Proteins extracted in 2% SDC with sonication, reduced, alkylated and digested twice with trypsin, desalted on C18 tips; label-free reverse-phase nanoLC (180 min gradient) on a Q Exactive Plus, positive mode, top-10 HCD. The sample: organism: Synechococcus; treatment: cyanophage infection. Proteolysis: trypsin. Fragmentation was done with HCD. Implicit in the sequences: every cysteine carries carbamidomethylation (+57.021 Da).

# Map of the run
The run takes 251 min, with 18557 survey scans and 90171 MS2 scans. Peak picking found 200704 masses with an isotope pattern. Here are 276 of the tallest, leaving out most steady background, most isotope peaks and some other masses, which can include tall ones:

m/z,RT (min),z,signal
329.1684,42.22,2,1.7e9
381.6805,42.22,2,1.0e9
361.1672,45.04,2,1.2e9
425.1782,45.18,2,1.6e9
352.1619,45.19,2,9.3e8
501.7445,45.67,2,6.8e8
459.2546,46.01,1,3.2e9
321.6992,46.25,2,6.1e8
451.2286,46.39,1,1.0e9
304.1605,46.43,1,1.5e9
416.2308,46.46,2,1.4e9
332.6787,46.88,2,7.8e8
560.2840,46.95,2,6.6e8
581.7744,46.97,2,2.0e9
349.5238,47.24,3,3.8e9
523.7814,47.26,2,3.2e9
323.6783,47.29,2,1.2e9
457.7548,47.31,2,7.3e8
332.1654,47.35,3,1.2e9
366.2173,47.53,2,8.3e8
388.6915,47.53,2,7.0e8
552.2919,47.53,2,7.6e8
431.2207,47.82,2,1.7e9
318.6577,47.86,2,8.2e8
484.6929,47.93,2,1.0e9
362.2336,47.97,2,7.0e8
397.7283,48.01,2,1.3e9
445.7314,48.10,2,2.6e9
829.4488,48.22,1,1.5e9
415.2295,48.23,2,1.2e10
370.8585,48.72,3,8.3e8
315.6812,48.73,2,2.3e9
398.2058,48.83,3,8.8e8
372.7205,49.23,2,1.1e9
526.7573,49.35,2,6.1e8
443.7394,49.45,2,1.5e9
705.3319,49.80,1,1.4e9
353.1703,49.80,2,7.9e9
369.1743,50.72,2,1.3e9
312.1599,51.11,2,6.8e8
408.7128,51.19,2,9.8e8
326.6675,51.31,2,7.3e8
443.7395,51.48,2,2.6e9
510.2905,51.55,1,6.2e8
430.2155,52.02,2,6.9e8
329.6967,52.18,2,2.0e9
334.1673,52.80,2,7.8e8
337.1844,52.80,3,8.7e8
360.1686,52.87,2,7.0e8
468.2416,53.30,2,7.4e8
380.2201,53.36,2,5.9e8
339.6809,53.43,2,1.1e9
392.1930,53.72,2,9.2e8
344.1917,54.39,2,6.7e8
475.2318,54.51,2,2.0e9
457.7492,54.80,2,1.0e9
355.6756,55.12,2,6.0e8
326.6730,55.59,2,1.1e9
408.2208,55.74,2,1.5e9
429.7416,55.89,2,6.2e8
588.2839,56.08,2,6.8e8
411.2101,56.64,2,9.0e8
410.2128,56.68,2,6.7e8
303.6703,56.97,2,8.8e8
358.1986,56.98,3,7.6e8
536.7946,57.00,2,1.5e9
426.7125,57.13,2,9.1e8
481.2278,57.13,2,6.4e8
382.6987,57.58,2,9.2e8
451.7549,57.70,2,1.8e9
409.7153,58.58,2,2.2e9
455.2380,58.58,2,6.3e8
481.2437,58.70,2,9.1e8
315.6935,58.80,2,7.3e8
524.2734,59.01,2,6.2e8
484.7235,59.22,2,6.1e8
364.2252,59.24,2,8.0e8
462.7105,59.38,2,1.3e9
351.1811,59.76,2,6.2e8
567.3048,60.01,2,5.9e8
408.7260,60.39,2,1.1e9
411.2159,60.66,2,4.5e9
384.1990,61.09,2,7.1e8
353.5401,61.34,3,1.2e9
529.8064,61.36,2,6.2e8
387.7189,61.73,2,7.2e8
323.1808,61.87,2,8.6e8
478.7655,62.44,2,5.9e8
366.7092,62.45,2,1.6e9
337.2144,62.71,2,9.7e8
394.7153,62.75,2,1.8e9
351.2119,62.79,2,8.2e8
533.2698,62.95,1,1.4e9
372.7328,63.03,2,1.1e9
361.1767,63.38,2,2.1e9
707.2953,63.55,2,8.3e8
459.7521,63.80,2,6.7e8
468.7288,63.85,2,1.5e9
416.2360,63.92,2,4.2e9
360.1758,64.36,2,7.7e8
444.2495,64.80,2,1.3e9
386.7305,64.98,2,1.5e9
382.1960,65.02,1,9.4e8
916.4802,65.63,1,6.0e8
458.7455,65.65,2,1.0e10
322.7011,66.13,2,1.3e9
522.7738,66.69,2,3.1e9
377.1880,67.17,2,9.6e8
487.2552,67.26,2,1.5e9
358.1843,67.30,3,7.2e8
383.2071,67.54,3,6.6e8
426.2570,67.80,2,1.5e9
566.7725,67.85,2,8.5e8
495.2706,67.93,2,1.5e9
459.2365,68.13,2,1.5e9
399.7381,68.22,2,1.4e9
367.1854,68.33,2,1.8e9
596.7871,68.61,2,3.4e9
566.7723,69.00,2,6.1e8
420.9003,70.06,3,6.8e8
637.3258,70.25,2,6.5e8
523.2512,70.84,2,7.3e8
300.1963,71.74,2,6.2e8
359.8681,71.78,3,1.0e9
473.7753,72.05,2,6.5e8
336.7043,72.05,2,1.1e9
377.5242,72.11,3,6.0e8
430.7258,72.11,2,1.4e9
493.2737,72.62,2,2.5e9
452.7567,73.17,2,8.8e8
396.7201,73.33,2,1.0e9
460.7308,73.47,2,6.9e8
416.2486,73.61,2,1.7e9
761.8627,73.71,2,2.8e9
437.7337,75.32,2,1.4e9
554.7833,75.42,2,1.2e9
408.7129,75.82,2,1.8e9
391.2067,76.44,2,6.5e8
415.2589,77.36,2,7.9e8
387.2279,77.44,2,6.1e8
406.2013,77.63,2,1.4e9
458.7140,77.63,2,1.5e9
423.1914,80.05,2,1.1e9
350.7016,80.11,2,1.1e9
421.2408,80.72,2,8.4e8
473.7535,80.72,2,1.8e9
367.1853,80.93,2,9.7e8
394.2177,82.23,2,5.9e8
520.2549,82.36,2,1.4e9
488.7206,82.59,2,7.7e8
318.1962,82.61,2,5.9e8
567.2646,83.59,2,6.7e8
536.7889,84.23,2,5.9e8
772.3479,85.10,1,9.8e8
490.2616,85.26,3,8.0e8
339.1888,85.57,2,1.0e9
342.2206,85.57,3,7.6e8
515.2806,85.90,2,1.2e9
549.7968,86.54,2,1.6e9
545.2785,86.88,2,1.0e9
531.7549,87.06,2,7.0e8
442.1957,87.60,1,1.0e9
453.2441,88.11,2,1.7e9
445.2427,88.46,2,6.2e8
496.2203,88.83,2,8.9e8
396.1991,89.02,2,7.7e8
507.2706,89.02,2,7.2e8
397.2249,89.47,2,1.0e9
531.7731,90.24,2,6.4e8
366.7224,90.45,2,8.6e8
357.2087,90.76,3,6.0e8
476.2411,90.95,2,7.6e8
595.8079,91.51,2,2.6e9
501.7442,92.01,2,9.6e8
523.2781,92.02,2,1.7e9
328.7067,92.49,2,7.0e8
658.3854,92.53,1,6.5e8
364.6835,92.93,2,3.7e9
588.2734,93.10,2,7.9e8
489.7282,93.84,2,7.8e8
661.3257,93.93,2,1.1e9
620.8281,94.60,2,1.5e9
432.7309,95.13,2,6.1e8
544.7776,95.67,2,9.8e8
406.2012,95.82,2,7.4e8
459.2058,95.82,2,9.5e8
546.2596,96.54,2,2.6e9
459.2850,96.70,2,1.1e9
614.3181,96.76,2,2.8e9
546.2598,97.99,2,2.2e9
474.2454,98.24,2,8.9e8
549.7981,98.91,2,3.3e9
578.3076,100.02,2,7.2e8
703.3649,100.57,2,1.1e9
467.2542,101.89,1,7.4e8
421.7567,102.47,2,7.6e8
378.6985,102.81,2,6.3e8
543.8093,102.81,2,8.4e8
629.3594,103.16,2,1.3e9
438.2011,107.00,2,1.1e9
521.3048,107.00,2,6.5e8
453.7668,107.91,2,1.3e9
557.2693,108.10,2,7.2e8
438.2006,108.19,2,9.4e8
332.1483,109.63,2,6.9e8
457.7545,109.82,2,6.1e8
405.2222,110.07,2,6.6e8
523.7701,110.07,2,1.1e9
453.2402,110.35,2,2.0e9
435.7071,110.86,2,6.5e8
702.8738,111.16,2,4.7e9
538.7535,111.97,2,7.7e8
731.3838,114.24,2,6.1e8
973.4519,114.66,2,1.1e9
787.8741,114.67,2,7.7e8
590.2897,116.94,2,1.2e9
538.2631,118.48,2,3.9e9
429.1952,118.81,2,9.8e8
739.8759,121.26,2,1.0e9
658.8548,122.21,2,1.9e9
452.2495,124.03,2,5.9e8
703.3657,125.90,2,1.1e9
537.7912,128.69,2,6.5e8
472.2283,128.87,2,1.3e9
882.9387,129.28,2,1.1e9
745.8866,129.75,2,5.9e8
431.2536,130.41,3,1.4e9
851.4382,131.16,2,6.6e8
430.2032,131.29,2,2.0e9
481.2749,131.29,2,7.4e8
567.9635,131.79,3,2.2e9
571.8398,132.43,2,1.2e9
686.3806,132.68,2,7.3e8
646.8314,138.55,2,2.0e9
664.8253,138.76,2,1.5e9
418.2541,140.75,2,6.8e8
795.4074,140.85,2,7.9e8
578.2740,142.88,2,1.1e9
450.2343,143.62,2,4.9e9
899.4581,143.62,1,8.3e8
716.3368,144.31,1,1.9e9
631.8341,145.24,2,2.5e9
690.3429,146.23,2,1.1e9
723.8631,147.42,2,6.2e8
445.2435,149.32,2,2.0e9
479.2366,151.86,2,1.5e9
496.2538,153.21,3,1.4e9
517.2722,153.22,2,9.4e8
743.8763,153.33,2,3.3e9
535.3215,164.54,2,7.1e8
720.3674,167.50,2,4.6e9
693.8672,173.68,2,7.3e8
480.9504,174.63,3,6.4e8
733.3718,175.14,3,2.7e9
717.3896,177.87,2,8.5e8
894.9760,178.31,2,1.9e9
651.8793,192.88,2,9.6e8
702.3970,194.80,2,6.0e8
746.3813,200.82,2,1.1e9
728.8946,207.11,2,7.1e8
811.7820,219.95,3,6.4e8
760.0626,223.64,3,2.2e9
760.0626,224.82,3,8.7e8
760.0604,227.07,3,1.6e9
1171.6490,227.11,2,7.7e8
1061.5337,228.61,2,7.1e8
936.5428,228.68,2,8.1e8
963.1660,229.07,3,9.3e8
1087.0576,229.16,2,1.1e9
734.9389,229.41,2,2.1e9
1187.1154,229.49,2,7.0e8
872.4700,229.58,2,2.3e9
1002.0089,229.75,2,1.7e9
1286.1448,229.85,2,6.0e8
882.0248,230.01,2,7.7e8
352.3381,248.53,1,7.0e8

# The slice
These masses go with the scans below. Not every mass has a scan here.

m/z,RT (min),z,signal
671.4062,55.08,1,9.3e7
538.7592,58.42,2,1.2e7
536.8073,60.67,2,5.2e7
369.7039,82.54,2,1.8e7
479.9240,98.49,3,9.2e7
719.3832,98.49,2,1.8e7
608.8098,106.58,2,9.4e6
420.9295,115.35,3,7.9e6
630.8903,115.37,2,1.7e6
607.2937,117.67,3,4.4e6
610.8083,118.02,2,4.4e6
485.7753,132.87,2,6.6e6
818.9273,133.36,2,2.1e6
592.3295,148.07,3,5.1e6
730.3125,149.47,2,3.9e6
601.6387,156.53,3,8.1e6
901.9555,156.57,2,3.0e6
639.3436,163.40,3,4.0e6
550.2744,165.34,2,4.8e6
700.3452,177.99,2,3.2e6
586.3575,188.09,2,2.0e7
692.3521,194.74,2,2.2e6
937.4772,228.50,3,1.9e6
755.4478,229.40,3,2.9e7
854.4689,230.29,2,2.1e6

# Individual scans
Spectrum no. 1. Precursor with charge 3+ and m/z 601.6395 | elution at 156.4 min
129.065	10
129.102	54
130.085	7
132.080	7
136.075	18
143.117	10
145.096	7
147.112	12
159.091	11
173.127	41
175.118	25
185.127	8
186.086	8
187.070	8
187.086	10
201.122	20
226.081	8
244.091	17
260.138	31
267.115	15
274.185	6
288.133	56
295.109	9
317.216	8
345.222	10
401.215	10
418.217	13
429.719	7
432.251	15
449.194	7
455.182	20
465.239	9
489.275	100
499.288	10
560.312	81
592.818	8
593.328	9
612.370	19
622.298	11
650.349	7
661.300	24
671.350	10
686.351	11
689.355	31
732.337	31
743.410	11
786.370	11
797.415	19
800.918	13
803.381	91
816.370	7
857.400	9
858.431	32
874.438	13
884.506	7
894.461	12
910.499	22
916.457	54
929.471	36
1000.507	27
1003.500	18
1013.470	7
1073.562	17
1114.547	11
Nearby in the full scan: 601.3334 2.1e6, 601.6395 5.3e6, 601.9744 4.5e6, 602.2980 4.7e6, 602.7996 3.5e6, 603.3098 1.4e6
Best hit: KLAGELMDAANEAGSAVR (confidence 99%)
Identified fragments: 175.12 y1, 274.19 y2, 345.22 y3, 429.72 b8^2, 432.25 y4, 465.24 b9^2, 489.28 y5, 499.29 b5, 560.31 y6, 612.37 b6, 622.30 b12^2, 671.35 y7-H2O, 689.36 y7, 743.41 b7, 786.37 y8-NH3, 857.40 y9-NH3, 858.43 b8, 874.44 y9, 929.47 b9, 1000.51 b10, 1114.55 b11

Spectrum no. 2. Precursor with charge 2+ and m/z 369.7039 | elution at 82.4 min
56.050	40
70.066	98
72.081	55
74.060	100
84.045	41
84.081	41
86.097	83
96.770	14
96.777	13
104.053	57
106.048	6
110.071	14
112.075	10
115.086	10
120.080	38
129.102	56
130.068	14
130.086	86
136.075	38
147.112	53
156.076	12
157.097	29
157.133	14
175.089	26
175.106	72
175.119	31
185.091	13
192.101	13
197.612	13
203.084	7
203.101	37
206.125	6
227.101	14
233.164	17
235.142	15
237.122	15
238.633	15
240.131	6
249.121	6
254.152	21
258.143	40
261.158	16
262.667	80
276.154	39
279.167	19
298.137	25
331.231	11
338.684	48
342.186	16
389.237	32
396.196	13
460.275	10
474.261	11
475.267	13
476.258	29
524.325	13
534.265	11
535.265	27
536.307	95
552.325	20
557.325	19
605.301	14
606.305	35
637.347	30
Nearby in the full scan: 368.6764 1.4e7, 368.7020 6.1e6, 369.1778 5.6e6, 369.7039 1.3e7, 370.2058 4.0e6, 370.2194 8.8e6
Best hit: no peptide assigned

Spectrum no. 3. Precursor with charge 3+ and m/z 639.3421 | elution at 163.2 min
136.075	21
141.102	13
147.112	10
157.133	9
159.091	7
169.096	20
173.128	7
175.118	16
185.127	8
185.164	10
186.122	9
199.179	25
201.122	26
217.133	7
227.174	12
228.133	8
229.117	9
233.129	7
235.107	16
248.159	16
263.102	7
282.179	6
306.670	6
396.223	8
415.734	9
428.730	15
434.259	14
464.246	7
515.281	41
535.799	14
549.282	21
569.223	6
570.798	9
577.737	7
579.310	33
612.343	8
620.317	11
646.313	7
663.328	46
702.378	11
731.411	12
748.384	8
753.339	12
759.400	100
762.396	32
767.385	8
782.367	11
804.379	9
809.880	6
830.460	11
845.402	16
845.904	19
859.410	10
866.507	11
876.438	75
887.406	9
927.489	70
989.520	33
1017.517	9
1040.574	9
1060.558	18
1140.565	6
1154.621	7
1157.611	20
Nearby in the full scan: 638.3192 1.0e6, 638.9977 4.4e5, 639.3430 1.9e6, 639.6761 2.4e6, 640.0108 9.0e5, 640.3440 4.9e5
Best hit: KSGELPFPAINVNDSVTK (confidence 99%)
Identified fragments: 141.10 int(PA-CO), 147.11 y1, 157.13 int(AI-CO), 169.10 int(PA), 173.13 int(VT-CO), 185.13 int(AI), 201.12 int(VT), 228.13 int(IN), 248.16 y2, 282.18 int(PAI), 306.67 b6^2, 396.22 int(PAIN), 428.73 b8^2, 434.26 y4, 464.25 b9^2, 515.28 b5, 549.28 y5, 570.80 y11-NH3^2, 579.31 y11^2, 663.33 y6, 731.41 a7, 759.40 b7, 762.40 y7, 859.41 y8-NH3, 876.44 y8, 927.49 b9, 989.52 y9, 1040.57 b10, 1060.56 y10, 1154.62 b11, 1157.61 y11

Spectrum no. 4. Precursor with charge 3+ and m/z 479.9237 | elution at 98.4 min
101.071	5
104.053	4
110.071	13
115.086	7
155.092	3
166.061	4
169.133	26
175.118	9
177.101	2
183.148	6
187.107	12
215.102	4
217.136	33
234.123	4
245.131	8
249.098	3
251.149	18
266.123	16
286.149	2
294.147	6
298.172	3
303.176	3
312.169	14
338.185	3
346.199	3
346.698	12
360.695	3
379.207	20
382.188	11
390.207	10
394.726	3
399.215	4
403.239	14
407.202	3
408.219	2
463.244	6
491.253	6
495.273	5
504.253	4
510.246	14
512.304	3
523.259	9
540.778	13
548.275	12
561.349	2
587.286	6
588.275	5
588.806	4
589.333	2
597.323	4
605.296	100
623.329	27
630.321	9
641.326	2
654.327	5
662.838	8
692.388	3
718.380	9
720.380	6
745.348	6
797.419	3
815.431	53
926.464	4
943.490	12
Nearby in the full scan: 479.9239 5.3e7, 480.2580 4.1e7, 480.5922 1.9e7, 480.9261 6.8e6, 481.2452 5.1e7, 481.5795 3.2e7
Best hit: IMIHQPLGGTSQR (confidence 99%)
Identified fragments: 101.07 immonium Q, 104.05 immonium M, 110.07 immonium H, 175.12 y1, 217.14 a2, 245.13 b2, 251.15 int(IH), 266.12 int(HQ), 286.15 y2-NH3, 294.15 y6-H2O^2, 303.18 y2, 312.17 b5^2, 360.70 b6^2, 379.21 int(IHQ), 382.19 int(MIH), 390.21 y3, 399.22 y8-H2O^2, 408.22 y8^2, 463.24 y9-H2O^2, 491.25 y4, 495.27 b4, 510.25 int(MIHQ), 540.78 y10^2, 548.28 y5, 587.29 y6-H2O, 588.28 y6-NH3, 588.81 y11-NH3^2, 597.32 y11^2, 605.30 y6, 623.33 b5, 654.33 y12-NH3^2, 662.84 y12^2, 692.39 a6, 718.38 y7, 720.38 b6, 797.42 y8-H2O, 815.43 y8, 926.46 y9-NH3, 943.49 y9

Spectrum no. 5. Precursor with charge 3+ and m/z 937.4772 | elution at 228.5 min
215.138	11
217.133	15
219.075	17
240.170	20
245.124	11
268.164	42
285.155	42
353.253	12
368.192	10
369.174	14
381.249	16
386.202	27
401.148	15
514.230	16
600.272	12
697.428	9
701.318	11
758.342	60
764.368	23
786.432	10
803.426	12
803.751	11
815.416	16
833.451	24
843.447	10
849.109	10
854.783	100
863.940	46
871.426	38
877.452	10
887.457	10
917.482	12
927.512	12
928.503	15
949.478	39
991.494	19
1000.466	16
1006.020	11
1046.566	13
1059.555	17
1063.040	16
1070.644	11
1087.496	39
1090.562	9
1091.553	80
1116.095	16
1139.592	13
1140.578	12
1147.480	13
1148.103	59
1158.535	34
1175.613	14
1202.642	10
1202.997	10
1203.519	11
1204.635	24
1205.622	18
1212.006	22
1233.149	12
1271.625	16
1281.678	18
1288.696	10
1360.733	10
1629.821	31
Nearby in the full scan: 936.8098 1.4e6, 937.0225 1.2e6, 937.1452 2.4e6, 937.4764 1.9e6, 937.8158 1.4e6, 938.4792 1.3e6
Best hit: DMPGIIGQLGSVLGEHNVNIASM(ox)QVGR selected as M+2 (confidence 90%)
Identified fragments: 268.16 int(PGI), 285.16 int(QVG), 381.25 int(PGII), 386.20 int(QLGS), 401.15 b4, 514.23 b5, 764.37 y7, 854.78 y25^3, 877.45 y8, 991.49 y9, 1059.56 y21-CH4SO^2, 1063.04 y20^2, 1090.56 y10, 1091.55 y21^2, 1204.64 y23^2, 1233.15 y24^2, 1281.68 b13

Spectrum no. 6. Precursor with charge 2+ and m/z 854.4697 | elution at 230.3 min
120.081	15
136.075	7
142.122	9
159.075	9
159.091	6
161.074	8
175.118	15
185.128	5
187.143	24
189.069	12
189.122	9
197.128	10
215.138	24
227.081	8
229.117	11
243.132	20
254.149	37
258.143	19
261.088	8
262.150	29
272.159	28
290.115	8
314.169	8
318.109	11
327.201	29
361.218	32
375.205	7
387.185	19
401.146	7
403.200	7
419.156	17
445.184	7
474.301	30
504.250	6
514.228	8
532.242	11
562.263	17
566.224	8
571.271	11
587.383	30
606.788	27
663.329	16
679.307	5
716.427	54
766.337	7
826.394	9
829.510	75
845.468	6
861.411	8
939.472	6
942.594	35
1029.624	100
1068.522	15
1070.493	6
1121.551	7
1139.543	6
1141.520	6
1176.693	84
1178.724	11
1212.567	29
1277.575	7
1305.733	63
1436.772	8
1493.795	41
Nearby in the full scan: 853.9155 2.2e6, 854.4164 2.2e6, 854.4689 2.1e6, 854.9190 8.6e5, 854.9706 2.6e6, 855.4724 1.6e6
Best hit: LTGMEFSLLELLVSR (confidence 99%)
Identified fragments: 120.08 immonium F, 159.08 int(TG), 161.07 int(GM-CO), 175.12 y1, 187.14 a2, 189.07 int(GM), 197.13 b2-H2O, 215.14 b2, 243.13 int(LE), 254.15 b3-H2O, 261.09 int(ME), 262.15 y2, 272.16 b3, 290.12 int(TGM), 318.11 int(GME), 361.22 y3, 375.21 a4, 403.20 b4, 419.16 int(TGME), 474.30 y4, 514.23 b5-H2O, 532.24 b5, 587.38 y5, 679.31 b6, 716.43 y6, 766.34 b7, 829.51 y7, 845.47 prec-H2O^2, 861.41 b8-H2O, 942.59 y8, 1029.62 y9, 1121.55 b10, 1176.69 y10, 1305.73 y11, 1436.77 y12, 1493.80 y13

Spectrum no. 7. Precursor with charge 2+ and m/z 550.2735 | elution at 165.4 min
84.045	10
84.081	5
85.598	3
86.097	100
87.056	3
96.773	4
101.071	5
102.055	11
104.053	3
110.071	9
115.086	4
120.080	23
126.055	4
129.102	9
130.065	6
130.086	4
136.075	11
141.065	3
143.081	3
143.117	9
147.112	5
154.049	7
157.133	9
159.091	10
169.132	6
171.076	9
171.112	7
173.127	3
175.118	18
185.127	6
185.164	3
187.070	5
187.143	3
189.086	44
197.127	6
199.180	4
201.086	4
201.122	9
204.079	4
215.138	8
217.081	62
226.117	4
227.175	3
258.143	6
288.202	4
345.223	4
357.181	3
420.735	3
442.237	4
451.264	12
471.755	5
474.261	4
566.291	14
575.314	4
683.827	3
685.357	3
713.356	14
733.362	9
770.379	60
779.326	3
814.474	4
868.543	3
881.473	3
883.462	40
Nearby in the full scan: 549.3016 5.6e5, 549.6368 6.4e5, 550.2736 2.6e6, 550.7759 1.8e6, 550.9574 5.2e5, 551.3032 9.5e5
Best hit: SELGFDYLR (confidence 98%)
Identified fragments: 84.05 immonium E-H2O, 86.10 immonium L/I, 102.06 immonium E, 120.08 immonium F, 136.08 immonium Y, 143.12 int(LG-CO), 171.11 int(LG), 175.12 y1, 189.09 a2, 217.08 b2, 288.20 y2, 357.18 y5^2, 442.24 y7^2, 451.26 y3, 566.29 y4, 713.36 y5, 770.38 y6, 883.46 y7

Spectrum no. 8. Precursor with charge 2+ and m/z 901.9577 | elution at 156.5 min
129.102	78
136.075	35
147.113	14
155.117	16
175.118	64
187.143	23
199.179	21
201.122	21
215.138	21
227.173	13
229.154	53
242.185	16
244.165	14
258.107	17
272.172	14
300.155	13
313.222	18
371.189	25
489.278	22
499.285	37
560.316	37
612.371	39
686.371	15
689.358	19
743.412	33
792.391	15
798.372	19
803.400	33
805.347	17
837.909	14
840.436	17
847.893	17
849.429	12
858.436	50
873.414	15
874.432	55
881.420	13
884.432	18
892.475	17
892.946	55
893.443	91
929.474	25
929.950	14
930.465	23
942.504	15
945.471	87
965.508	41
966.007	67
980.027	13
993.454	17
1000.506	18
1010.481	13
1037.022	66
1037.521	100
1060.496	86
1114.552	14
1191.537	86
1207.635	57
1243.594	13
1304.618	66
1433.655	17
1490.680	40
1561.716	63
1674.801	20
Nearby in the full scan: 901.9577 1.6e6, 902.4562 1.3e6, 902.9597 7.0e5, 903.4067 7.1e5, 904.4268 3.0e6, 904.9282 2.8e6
Same neutral mass as scan 1, in a different charge state and at about the same time. The peaks in common include that scan's b9, b10, b11, y1, y5, y6, y7 and y9.
Best hit: KLAGELMDAANEAGSAVR (confidence 99%)
Identified fragments: 175.12 y1, 242.19 b2, 258.11 int(AGE), 300.16 int(GEL), 313.22 b3, 371.19 int(LAGE), 489.28 y5, 499.29 b5, 560.32 y6, 612.37 b6, 689.36 y7, 743.41 b7, 803.40 y8, 837.91 y17^2, 840.44 b8-H2O, 858.44 b8, 874.43 y9, 892.95 prec-H2O^2, 893.44 prec-NH3^2, 929.47 b9, 945.47 y10, 1000.51 b10, 1060.50 y11, 1114.55 b11, 1191.54 y12, 1243.59 b12, 1304.62 y13, 1433.66 y14, 1490.68 y15, 1561.72 y16, 1674.80 y17

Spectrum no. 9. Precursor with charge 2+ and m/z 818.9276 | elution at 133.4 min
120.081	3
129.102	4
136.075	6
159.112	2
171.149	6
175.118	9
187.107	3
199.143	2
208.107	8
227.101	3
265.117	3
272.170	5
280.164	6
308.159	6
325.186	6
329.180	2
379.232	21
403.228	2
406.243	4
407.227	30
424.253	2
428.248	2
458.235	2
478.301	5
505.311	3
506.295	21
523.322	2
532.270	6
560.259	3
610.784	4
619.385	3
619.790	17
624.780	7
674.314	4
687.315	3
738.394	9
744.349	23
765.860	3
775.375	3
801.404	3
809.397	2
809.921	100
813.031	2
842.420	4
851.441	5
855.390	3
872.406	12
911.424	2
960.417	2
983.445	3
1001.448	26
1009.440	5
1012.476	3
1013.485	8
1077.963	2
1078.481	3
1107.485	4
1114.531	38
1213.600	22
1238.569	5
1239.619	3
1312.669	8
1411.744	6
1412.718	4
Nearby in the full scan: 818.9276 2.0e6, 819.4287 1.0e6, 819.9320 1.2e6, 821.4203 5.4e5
Best hit: QPVVVIEQPDEVER (confidence 99%)
Identified fragments: 171.15 int(VV-CO), 175.12 y1, 199.14 int(VV), 208.11 b2-H2O, 308.16 b3-NH3, 325.19 b3, 403.23 y3, 406.24 b4-H2O, 407.23 b4-NH3, 424.25 b4, 505.31 b5-H2O, 506.30 b5-NH3, 523.32 b5, 532.27 y4, 619.39 b6-NH3, 744.35 y6, 809.92 prec-H2O^2, 872.41 y7, 983.45 y8-H2O, 1001.45 y8, 1114.53 y9, 1213.60 y10, 1312.67 y11, 1411.74 y12

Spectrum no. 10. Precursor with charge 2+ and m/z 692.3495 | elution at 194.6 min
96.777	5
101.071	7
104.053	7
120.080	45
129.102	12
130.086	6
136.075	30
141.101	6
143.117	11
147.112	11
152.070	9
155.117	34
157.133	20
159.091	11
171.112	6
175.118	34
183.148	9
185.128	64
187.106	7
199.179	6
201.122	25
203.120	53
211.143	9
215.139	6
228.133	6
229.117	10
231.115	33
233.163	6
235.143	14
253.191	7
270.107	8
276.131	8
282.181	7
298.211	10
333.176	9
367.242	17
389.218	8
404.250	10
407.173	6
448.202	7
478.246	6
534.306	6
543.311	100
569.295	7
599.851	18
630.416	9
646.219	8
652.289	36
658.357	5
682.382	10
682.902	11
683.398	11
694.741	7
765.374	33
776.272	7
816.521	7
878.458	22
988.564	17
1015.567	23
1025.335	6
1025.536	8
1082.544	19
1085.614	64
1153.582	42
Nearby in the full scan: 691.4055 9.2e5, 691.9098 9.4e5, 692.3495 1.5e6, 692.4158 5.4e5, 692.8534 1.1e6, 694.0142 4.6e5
Best hit: VMAGFIIGFDGEK (confidence 99%)
Identified fragments: 104.05 immonium M, 120.08 immonium F, 129.10 y1-H2O, 130.09 y1-NH3, 147.11 y1, 203.12 a2, 231.12 b2, 276.13 int(AGF), 333.18 y3, 389.22 int(AGFI), 407.17 int(MAGF), 448.20 y4, 652.29 y6, 765.37 y7, 878.46 y8, 1082.54 y10, 1153.58 y11
Likely co-fragmented peptide: LALPGDSVLIGSLK, charge 2, m/z 691.92; its peaks: 185.13 b2, 298.21 b3, 404.25 y4, 630.42 y6, 816.52 y8, 988.56 y10, 1085.61 y11

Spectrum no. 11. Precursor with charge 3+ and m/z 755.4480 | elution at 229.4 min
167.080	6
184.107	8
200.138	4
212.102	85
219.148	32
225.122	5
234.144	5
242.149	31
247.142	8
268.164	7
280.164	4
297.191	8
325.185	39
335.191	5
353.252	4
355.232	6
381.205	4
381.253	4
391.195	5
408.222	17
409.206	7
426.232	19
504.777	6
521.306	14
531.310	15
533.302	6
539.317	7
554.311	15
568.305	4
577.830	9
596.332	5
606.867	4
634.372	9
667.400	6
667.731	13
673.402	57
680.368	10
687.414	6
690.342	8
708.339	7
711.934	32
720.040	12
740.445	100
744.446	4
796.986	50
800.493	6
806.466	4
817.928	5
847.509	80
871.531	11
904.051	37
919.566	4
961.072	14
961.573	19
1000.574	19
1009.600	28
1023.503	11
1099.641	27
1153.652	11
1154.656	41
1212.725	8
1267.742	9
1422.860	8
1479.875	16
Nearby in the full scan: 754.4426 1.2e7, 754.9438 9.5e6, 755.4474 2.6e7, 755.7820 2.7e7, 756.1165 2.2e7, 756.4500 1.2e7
Best hit: FVPNITIGPLIVEALRPVTSK (confidence 99%)
Identified fragments: 184.11 int(PN-CO), 212.10 int(PN), 219.15 a2, 234.14 y2, 247.14 b2, 268.16 int(IGP), 325.19 int(PNI), 335.19 y3, 426.23 int(PNIT), 531.31 y5, 539.32 int(PNITI), 606.87 y11^2, 673.40 y19^3, 687.41 y6, 711.93 y13^2, 740.45 y14^2, 796.99 y15^2, 800.49 y7, 847.51 y16^2, 871.53 y8, 904.05 y17^2, 961.07 y18^2, 961.57 y18^2+i, 1000.57 y9, 1009.60 y19^2, 1099.64 y10, 1212.73 y11, 1422.86 y13, 1479.88 y14

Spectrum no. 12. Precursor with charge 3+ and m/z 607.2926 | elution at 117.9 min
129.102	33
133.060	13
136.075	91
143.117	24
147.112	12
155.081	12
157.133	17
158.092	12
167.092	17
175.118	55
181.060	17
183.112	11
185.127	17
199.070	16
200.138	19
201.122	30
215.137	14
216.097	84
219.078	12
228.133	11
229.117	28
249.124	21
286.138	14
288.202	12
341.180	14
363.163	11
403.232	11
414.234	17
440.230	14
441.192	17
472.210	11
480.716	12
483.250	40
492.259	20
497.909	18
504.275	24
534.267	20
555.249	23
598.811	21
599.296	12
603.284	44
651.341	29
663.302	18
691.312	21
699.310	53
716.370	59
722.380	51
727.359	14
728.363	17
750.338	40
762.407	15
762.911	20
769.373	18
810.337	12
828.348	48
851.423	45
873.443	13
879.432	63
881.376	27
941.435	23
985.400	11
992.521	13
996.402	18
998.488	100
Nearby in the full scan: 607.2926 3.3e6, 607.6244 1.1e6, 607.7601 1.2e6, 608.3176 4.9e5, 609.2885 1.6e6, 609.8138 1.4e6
Best hit: RYPADLYLEGSDQHR (confidence 99%)
Identified fragments: 136.08 immonium Y, 158.09 y1-NH3, 175.12 y1, 440.23 y3, 603.28 b5, 699.31 y6, 716.37 b6, 810.34 y7-H2O, 828.35 y7, 879.43 b7, 941.44 y8, 992.52 b8

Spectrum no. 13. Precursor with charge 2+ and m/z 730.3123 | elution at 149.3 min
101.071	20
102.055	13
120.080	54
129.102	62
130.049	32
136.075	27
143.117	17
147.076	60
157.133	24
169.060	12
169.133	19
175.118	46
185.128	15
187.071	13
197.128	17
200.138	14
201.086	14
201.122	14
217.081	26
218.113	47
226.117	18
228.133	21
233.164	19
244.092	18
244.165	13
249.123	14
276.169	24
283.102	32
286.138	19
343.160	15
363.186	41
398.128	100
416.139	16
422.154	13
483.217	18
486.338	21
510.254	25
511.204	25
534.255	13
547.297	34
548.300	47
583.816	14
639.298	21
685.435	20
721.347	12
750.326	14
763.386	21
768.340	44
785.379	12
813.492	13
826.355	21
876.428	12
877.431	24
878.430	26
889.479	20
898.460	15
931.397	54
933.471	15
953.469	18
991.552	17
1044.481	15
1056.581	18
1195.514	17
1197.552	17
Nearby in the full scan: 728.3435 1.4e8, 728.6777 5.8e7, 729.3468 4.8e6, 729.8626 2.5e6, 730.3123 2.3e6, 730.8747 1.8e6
Best hit: EGNDLYEEFKES (confidence 99%)
Identified fragments: 102.06 a1, 120.08 immonium F, 136.08 immonium Y, 169.06 b2-H2O, 187.07 b2, 217.08 y2-H2O, 283.10 b3-H2O, 343.16 int(NDL), 363.19 y3, 398.13 b4-H2O, 416.14 b4, 422.15 int(YEE), 510.25 y4, 534.26 int(EEFK), 639.30 y5, 750.33 y6-H2O, 768.34 y6, 931.40 y7, 1044.48 y8

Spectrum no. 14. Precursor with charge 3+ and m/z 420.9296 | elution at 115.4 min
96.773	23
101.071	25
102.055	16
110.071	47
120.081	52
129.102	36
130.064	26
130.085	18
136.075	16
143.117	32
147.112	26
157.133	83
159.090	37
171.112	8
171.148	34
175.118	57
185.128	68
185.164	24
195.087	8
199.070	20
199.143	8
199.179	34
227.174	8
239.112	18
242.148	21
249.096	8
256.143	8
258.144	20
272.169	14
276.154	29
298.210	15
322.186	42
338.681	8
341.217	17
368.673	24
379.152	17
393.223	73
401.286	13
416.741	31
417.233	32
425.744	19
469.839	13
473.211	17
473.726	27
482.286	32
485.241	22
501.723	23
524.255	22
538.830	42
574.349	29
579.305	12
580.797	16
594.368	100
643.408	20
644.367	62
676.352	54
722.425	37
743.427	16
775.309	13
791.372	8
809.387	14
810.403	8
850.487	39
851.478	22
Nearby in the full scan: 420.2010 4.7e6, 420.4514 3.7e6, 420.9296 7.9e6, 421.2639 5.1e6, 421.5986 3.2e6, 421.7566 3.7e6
Best hit: LALLQQPRPPK (confidence 99%)
Identified fragments: 101.07 immonium Q, 129.10 y1-H2O, 130.09 y1-NH3, 147.11 y1, 157.13 a2, 171.11 y3^2, 185.13 b2, 298.21 b3, 341.22 y3, 417.23 y7-NH3^2, 425.74 y7^2, 482.29 y8^2, 538.83 y9^2, 574.35 y10^2, 594.37 y5, 722.43 y6, 850.49 y7

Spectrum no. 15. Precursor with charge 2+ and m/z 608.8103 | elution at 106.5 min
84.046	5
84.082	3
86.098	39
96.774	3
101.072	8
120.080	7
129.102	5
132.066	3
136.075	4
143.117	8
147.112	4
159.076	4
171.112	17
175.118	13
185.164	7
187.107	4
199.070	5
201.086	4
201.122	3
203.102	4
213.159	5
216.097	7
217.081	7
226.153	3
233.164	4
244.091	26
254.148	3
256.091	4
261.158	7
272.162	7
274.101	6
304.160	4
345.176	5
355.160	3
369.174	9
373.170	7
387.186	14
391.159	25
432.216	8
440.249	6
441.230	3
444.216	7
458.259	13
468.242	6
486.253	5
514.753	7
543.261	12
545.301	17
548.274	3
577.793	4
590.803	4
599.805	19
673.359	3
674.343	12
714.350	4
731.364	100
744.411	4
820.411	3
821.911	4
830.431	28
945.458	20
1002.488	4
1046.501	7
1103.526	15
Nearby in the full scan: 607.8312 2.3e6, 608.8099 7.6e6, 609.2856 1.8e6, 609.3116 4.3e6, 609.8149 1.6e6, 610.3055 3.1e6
Best hit: LGTDVGELQER (confidence 99%)
Identified fragments: 86.10 immonium L/I, 143.12 a2, 159.08 int(GT), 171.11 b2, 175.12 y1, 199.07 int(TD-H2O), 217.08 int(TD), 254.15 b3-H2O, 256.09 int(GTD-H2O), 272.16 b3, 274.10 int(GTD), 304.16 y2, 369.17 b4-H2O, 373.17 int(GTDV), 387.19 b4, 432.22 y3, 458.26 a5, 468.24 b5-H2O, 486.25 b5, 514.75 y9-H2O^2, 543.26 y10-H2O^2, 545.30 y4, 599.81 prec-H2O^2, 674.34 y5, 731.36 y6, 830.43 y7, 945.46 y8, 1046.50 y9, 1103.53 y10

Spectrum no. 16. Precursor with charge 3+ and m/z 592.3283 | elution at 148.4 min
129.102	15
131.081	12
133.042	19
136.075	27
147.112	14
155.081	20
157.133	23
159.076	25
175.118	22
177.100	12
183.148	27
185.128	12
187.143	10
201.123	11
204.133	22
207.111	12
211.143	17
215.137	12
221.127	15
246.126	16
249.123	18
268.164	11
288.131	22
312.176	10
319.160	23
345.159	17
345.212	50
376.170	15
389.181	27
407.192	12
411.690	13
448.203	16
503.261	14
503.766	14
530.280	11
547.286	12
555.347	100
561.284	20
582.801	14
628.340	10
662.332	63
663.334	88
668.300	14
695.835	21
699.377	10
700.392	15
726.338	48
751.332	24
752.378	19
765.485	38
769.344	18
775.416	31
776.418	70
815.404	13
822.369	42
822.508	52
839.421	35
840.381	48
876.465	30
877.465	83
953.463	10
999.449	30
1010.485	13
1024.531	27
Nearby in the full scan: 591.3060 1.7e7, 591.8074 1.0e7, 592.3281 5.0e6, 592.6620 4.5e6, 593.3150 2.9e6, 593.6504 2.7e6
Best hit: TADHTAATAIGPIPLPTK (confidence 90%)
Identified fragments: 129.10 y1-H2O, 147.11 y1, 155.08 b2-H2O, 268.16 int(IGP), 345.21 y3, 376.17 b8-H2O^2, 411.69 b9-H2O^2, 555.35 y5, 668.30 b7, 751.33 b8-H2O, 765.49 y7, 769.34 b8, 822.37 b9-H2O, 822.51 y8, 840.38 b9, 953.46 b10, 1010.49 b11

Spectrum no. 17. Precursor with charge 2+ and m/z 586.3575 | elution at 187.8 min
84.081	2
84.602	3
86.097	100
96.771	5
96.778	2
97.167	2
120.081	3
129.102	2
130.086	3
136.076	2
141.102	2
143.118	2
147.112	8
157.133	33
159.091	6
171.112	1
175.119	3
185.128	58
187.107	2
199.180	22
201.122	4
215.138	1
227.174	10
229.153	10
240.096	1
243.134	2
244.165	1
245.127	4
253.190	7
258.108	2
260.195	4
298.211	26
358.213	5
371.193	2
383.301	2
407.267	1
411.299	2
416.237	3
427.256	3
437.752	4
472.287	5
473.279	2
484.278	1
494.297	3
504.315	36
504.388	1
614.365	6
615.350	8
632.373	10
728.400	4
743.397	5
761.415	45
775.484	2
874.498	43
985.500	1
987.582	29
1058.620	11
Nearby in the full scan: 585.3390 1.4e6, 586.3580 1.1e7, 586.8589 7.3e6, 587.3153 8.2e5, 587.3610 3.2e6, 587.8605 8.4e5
Best hit: LALLEQPFIK (confidence 99%)
Identified fragments: 84.08 immonium K-NH3, 86.10 immonium L/I, 120.08 immonium F, 129.10 y1-H2O, 130.09 y1-NH3, 147.11 y1, 157.13 a2, 185.13 b2, 199.18 int(LL-CO), 215.14 int(LE-CO), 227.17 int(LL), 240.10 int(EQ-H2O), 243.13 int(LE), 245.13 int(PF), 258.11 int(EQ), 260.20 y2, 298.21 b3, 358.21 int(PFI), 371.19 int(LEQ), 383.30 a4, 407.27 y3, 411.30 b4, 427.26 int(ALLE), 437.75 y7^2, 484.28 int(LLEQ), 494.30 y8^2, 504.32 y4, 615.35 y5-NH3, 632.37 y5, 761.42 y6, 874.50 y7, 987.58 y8, 1058.62 y9

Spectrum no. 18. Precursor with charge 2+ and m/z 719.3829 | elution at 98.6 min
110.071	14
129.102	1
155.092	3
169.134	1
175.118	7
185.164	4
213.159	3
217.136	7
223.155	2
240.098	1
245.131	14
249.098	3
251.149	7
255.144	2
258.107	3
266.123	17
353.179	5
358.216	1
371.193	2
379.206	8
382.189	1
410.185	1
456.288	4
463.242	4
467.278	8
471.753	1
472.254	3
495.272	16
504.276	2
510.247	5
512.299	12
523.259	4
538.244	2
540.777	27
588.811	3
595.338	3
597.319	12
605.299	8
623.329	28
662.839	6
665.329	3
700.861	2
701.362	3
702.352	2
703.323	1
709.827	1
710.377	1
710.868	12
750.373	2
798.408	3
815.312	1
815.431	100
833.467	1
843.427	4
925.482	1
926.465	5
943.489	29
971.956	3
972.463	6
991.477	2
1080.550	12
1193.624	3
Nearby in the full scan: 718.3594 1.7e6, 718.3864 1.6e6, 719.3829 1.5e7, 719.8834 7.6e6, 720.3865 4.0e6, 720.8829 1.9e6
Same neutral mass as scan 4, in a different charge state and at about the same time. The peaks in common include that scan's b5, y1, y6, y8, y9, y10^2, y11^2 and y12^2.
Best hit: IMIHQPLGGTSQR (confidence 99%)
Identified fragments: 110.07 immonium H, 175.12 y1, 217.14 a2, 223.16 int(IH-CO), 245.13 b2, 251.15 int(IH), 266.12 int(HQ), 358.22 b3, 379.21 int(IHQ), 382.19 int(MIH), 463.24 y9-H2O^2, 467.28 a4, 472.25 y9^2, 495.27 b4, 510.25 int(MIHQ), 540.78 y10^2, 588.81 y11-NH3^2, 595.34 a5, 597.32 y11^2, 605.30 y6, 623.33 b5, 662.84 y12^2, 710.38 prec-H2O^2, 710.87 prec-NH3^2, 798.41 y8-NH3, 815.43 y8, 833.47 b7, 925.48 y9-H2O, 926.47 y9-NH3, 943.49 y9, 1080.55 y10, 1193.62 y11

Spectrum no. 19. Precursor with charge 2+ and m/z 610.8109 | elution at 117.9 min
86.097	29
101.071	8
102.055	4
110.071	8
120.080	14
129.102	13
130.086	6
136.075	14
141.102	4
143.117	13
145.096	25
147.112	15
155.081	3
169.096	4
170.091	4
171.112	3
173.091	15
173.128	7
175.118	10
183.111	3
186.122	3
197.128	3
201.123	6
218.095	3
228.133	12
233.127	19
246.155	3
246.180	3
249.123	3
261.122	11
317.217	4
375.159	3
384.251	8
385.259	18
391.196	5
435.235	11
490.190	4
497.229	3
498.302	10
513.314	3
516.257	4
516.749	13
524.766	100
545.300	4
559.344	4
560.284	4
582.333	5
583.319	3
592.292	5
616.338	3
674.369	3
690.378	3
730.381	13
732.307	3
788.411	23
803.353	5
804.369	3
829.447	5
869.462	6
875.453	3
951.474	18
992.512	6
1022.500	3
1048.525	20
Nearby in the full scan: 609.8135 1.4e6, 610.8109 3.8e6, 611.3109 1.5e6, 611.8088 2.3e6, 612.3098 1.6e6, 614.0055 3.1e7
Best hit: TAPYNDLEAVK (confidence 99%)
Identified fragments: 86.10 immonium L/I, 102.06 immonium E, 129.10 y1-H2O, 130.09 y1-NH3, 136.08 immonium Y, 141.10 int(AP-CO), 143.12 int(AV-CO), 145.10 a2, 147.11 y1, 155.08 b2-H2O, 169.10 int(AP), 171.11 int(AV), 173.09 b2, 233.13 int(PY-CO), 246.18 y2, 261.12 int(PY), 317.22 y3, 490.19 int(PYND), 516.26 y9-NH3^2, 524.77 y9^2, 559.34 y5, 560.28 y10^2, 674.37 y6, 788.41 y7, 951.47 y8, 1048.53 y9

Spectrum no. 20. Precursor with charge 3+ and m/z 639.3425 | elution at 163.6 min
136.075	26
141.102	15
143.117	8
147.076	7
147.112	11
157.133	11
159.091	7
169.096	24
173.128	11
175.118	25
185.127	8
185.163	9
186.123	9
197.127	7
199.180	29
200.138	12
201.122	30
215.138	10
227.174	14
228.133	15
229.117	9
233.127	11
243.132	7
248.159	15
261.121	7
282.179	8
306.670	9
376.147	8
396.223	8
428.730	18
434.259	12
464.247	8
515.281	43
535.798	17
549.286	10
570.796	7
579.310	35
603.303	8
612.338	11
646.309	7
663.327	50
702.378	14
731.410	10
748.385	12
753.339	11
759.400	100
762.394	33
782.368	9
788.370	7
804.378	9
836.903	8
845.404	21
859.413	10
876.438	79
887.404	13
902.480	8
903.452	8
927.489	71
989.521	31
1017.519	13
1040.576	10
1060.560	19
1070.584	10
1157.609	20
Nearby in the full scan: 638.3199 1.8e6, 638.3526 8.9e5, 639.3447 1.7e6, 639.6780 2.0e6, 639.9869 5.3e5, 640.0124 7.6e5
Same precursor as scan 3 and at about the same time. The peaks in common include scan 3's y5, y6, y7, y8, y9, y10, y11 and y11^2.
Best hit: KSGELPFPAINVNDSVTK (confidence 99%)
Identified fragments: 141.10 int(PA-CO), 147.11 y1, 157.13 int(AI-CO), 169.10 int(PA), 173.13 int(VT-CO), 185.13 int(AI), 200.14 int(IN-CO), 201.12 int(VT), 215.14 int(EL-CO), 228.13 int(IN), 243.13 int(EL), 248.16 y2, 282.18 int(PAI), 306.67 b6^2, 396.22 int(PAIN), 428.73 b8^2, 434.26 y4, 464.25 b9^2, 515.28 b5, 549.29 y5, 570.80 y11-NH3^2, 579.31 y11^2, 612.34 b6, 663.33 y6, 731.41 a7, 759.40 b7, 762.39 y7, 859.41 y8-NH3, 876.44 y8, 927.49 b9, 989.52 y9, 1040.58 b10, 1060.56 y10, 1157.61 y11

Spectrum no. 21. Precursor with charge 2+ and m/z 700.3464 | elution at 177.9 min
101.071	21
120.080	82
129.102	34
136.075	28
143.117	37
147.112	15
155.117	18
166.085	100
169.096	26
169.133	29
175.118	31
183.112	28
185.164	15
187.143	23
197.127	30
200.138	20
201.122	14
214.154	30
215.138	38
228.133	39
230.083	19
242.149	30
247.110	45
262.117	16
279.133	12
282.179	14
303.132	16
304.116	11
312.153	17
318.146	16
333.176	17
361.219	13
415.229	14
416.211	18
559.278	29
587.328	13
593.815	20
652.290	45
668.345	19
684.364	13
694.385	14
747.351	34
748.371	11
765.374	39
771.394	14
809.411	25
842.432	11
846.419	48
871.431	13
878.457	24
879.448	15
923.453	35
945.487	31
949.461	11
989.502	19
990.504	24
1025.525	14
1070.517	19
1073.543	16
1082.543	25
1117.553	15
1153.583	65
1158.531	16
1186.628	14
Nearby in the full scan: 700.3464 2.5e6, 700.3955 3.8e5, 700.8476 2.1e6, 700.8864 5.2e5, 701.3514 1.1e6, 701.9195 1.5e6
Compared with scan 10, this peptide measures about 15.99 Da heavier. The peaks in common include scan 10's y1, y3, y6, y7, y8, y10 and y11. Moved by the same mass: scan 10's b2 to 247.11.
Best hit: VM(ox)AGFIIGFDGEK (confidence 99%)
Identified fragments: 120.08 immonium F, 129.10 y1-H2O, 147.11 y1, 183.11 b2-CH4SO, 247.11 b2, 318.15 b3, 333.18 y3, 652.29 y6, 668.35 prec-CH4SO^2, 765.37 y7, 878.46 y8, 1025.53 y9, 1082.54 y10, 1153.58 y11

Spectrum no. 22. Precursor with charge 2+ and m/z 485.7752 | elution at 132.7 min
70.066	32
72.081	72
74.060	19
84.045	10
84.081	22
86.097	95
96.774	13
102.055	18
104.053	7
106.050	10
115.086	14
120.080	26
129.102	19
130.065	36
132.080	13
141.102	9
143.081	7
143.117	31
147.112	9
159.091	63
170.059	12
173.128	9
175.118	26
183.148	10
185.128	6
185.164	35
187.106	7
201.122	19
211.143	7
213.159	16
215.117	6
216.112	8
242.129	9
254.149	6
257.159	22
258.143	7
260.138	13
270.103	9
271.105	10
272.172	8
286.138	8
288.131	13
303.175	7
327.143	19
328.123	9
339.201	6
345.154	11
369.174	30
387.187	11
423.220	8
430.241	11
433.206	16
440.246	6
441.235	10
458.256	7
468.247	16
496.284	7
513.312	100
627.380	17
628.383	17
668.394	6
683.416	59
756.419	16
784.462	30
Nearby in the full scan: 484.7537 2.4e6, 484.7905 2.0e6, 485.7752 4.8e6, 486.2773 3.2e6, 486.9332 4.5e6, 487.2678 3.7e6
Best hit: WTGIPLQR (confidence 99%)
Identified fragments: 70.07 immonium P, 74.06 immonium T, 84.05 immonium Q-NH3, 86.10 immonium L/I, 159.09 immonium W, 175.12 y1, 183.15 int(IP-CO), 211.14 int(IP), 257.16 y4^2, 260.14 a2, 288.13 b2, 303.18 y2, 327.14 b3-H2O, 339.20 int(PLQ), 345.15 b3, 496.28 y4-NH3, 513.31 y4, 683.42 y6, 784.46 y7

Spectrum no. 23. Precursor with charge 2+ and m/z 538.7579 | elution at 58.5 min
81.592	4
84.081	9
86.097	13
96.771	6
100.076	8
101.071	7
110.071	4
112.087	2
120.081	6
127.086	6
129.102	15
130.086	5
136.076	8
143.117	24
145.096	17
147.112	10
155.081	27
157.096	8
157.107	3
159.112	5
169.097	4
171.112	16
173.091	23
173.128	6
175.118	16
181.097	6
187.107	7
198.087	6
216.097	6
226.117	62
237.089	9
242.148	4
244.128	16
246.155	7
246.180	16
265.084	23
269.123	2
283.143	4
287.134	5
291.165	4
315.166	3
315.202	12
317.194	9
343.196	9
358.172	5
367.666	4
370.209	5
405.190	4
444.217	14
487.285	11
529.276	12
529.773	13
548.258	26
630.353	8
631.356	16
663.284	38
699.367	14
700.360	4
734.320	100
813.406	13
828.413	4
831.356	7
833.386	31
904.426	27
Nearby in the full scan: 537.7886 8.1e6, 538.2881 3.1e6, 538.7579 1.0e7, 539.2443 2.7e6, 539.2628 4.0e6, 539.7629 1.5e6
Best hit: ATAVADCAAAR (confidence 99%)
Identified fragments: 112.09 immonium R-NH3, 143.12 int(AV-CO), 145.10 a2, 155.08 b2-H2O, 157.11 y1-H2O, 171.11 int(AV), 173.09 b2, 175.12 y1, 226.12 b3-H2O, 242.15 int(AVA), 244.13 b3, 246.16 y2, 315.20 a4, 317.19 y3, 343.20 b4, 367.67 y7^2, 548.26 y5, 663.28 y6, 734.32 y7, 831.36 b9, 833.39 y8, 904.43 y9

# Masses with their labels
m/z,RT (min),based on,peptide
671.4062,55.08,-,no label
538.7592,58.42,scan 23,ATAVADCAAAR
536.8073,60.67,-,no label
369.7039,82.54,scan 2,no label
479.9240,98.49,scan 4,IMIHQPLGGTSQR
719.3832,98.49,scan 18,IMIHQPLGGTSQR
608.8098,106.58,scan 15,LGTDVGELQER
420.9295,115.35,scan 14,LALLQQPRPPK
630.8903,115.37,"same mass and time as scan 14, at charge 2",LALLQQPRPPK
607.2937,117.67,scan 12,RYPADLYLEGSDQHR
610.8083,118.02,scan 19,TAPYNDLEAVK
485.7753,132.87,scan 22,WTGIPLQR
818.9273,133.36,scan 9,QPVVVIEQPDEVER
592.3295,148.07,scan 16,TADHTAATAIGPIPLPTK
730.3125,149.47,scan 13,EGNDLYEEFKES
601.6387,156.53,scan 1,KLAGELMDAANEAGSAVR
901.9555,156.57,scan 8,KLAGELMDAANEAGSAVR
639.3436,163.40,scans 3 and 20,KSGELPFPAINVNDSVTK
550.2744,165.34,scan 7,SELGFDYLR
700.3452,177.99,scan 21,VM(ox)AGFIIGFDGEK
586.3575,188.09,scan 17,LALLEQPFIK
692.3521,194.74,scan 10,VMAGFIIGFDGEK
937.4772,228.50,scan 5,DMPGIIGQLGSVLGEHNVNIASM(ox)QVGR selected as M+2
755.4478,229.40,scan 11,FVPNITIGPLIVEALRPVTSK
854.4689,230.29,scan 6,LTGMEFSLLELLVSR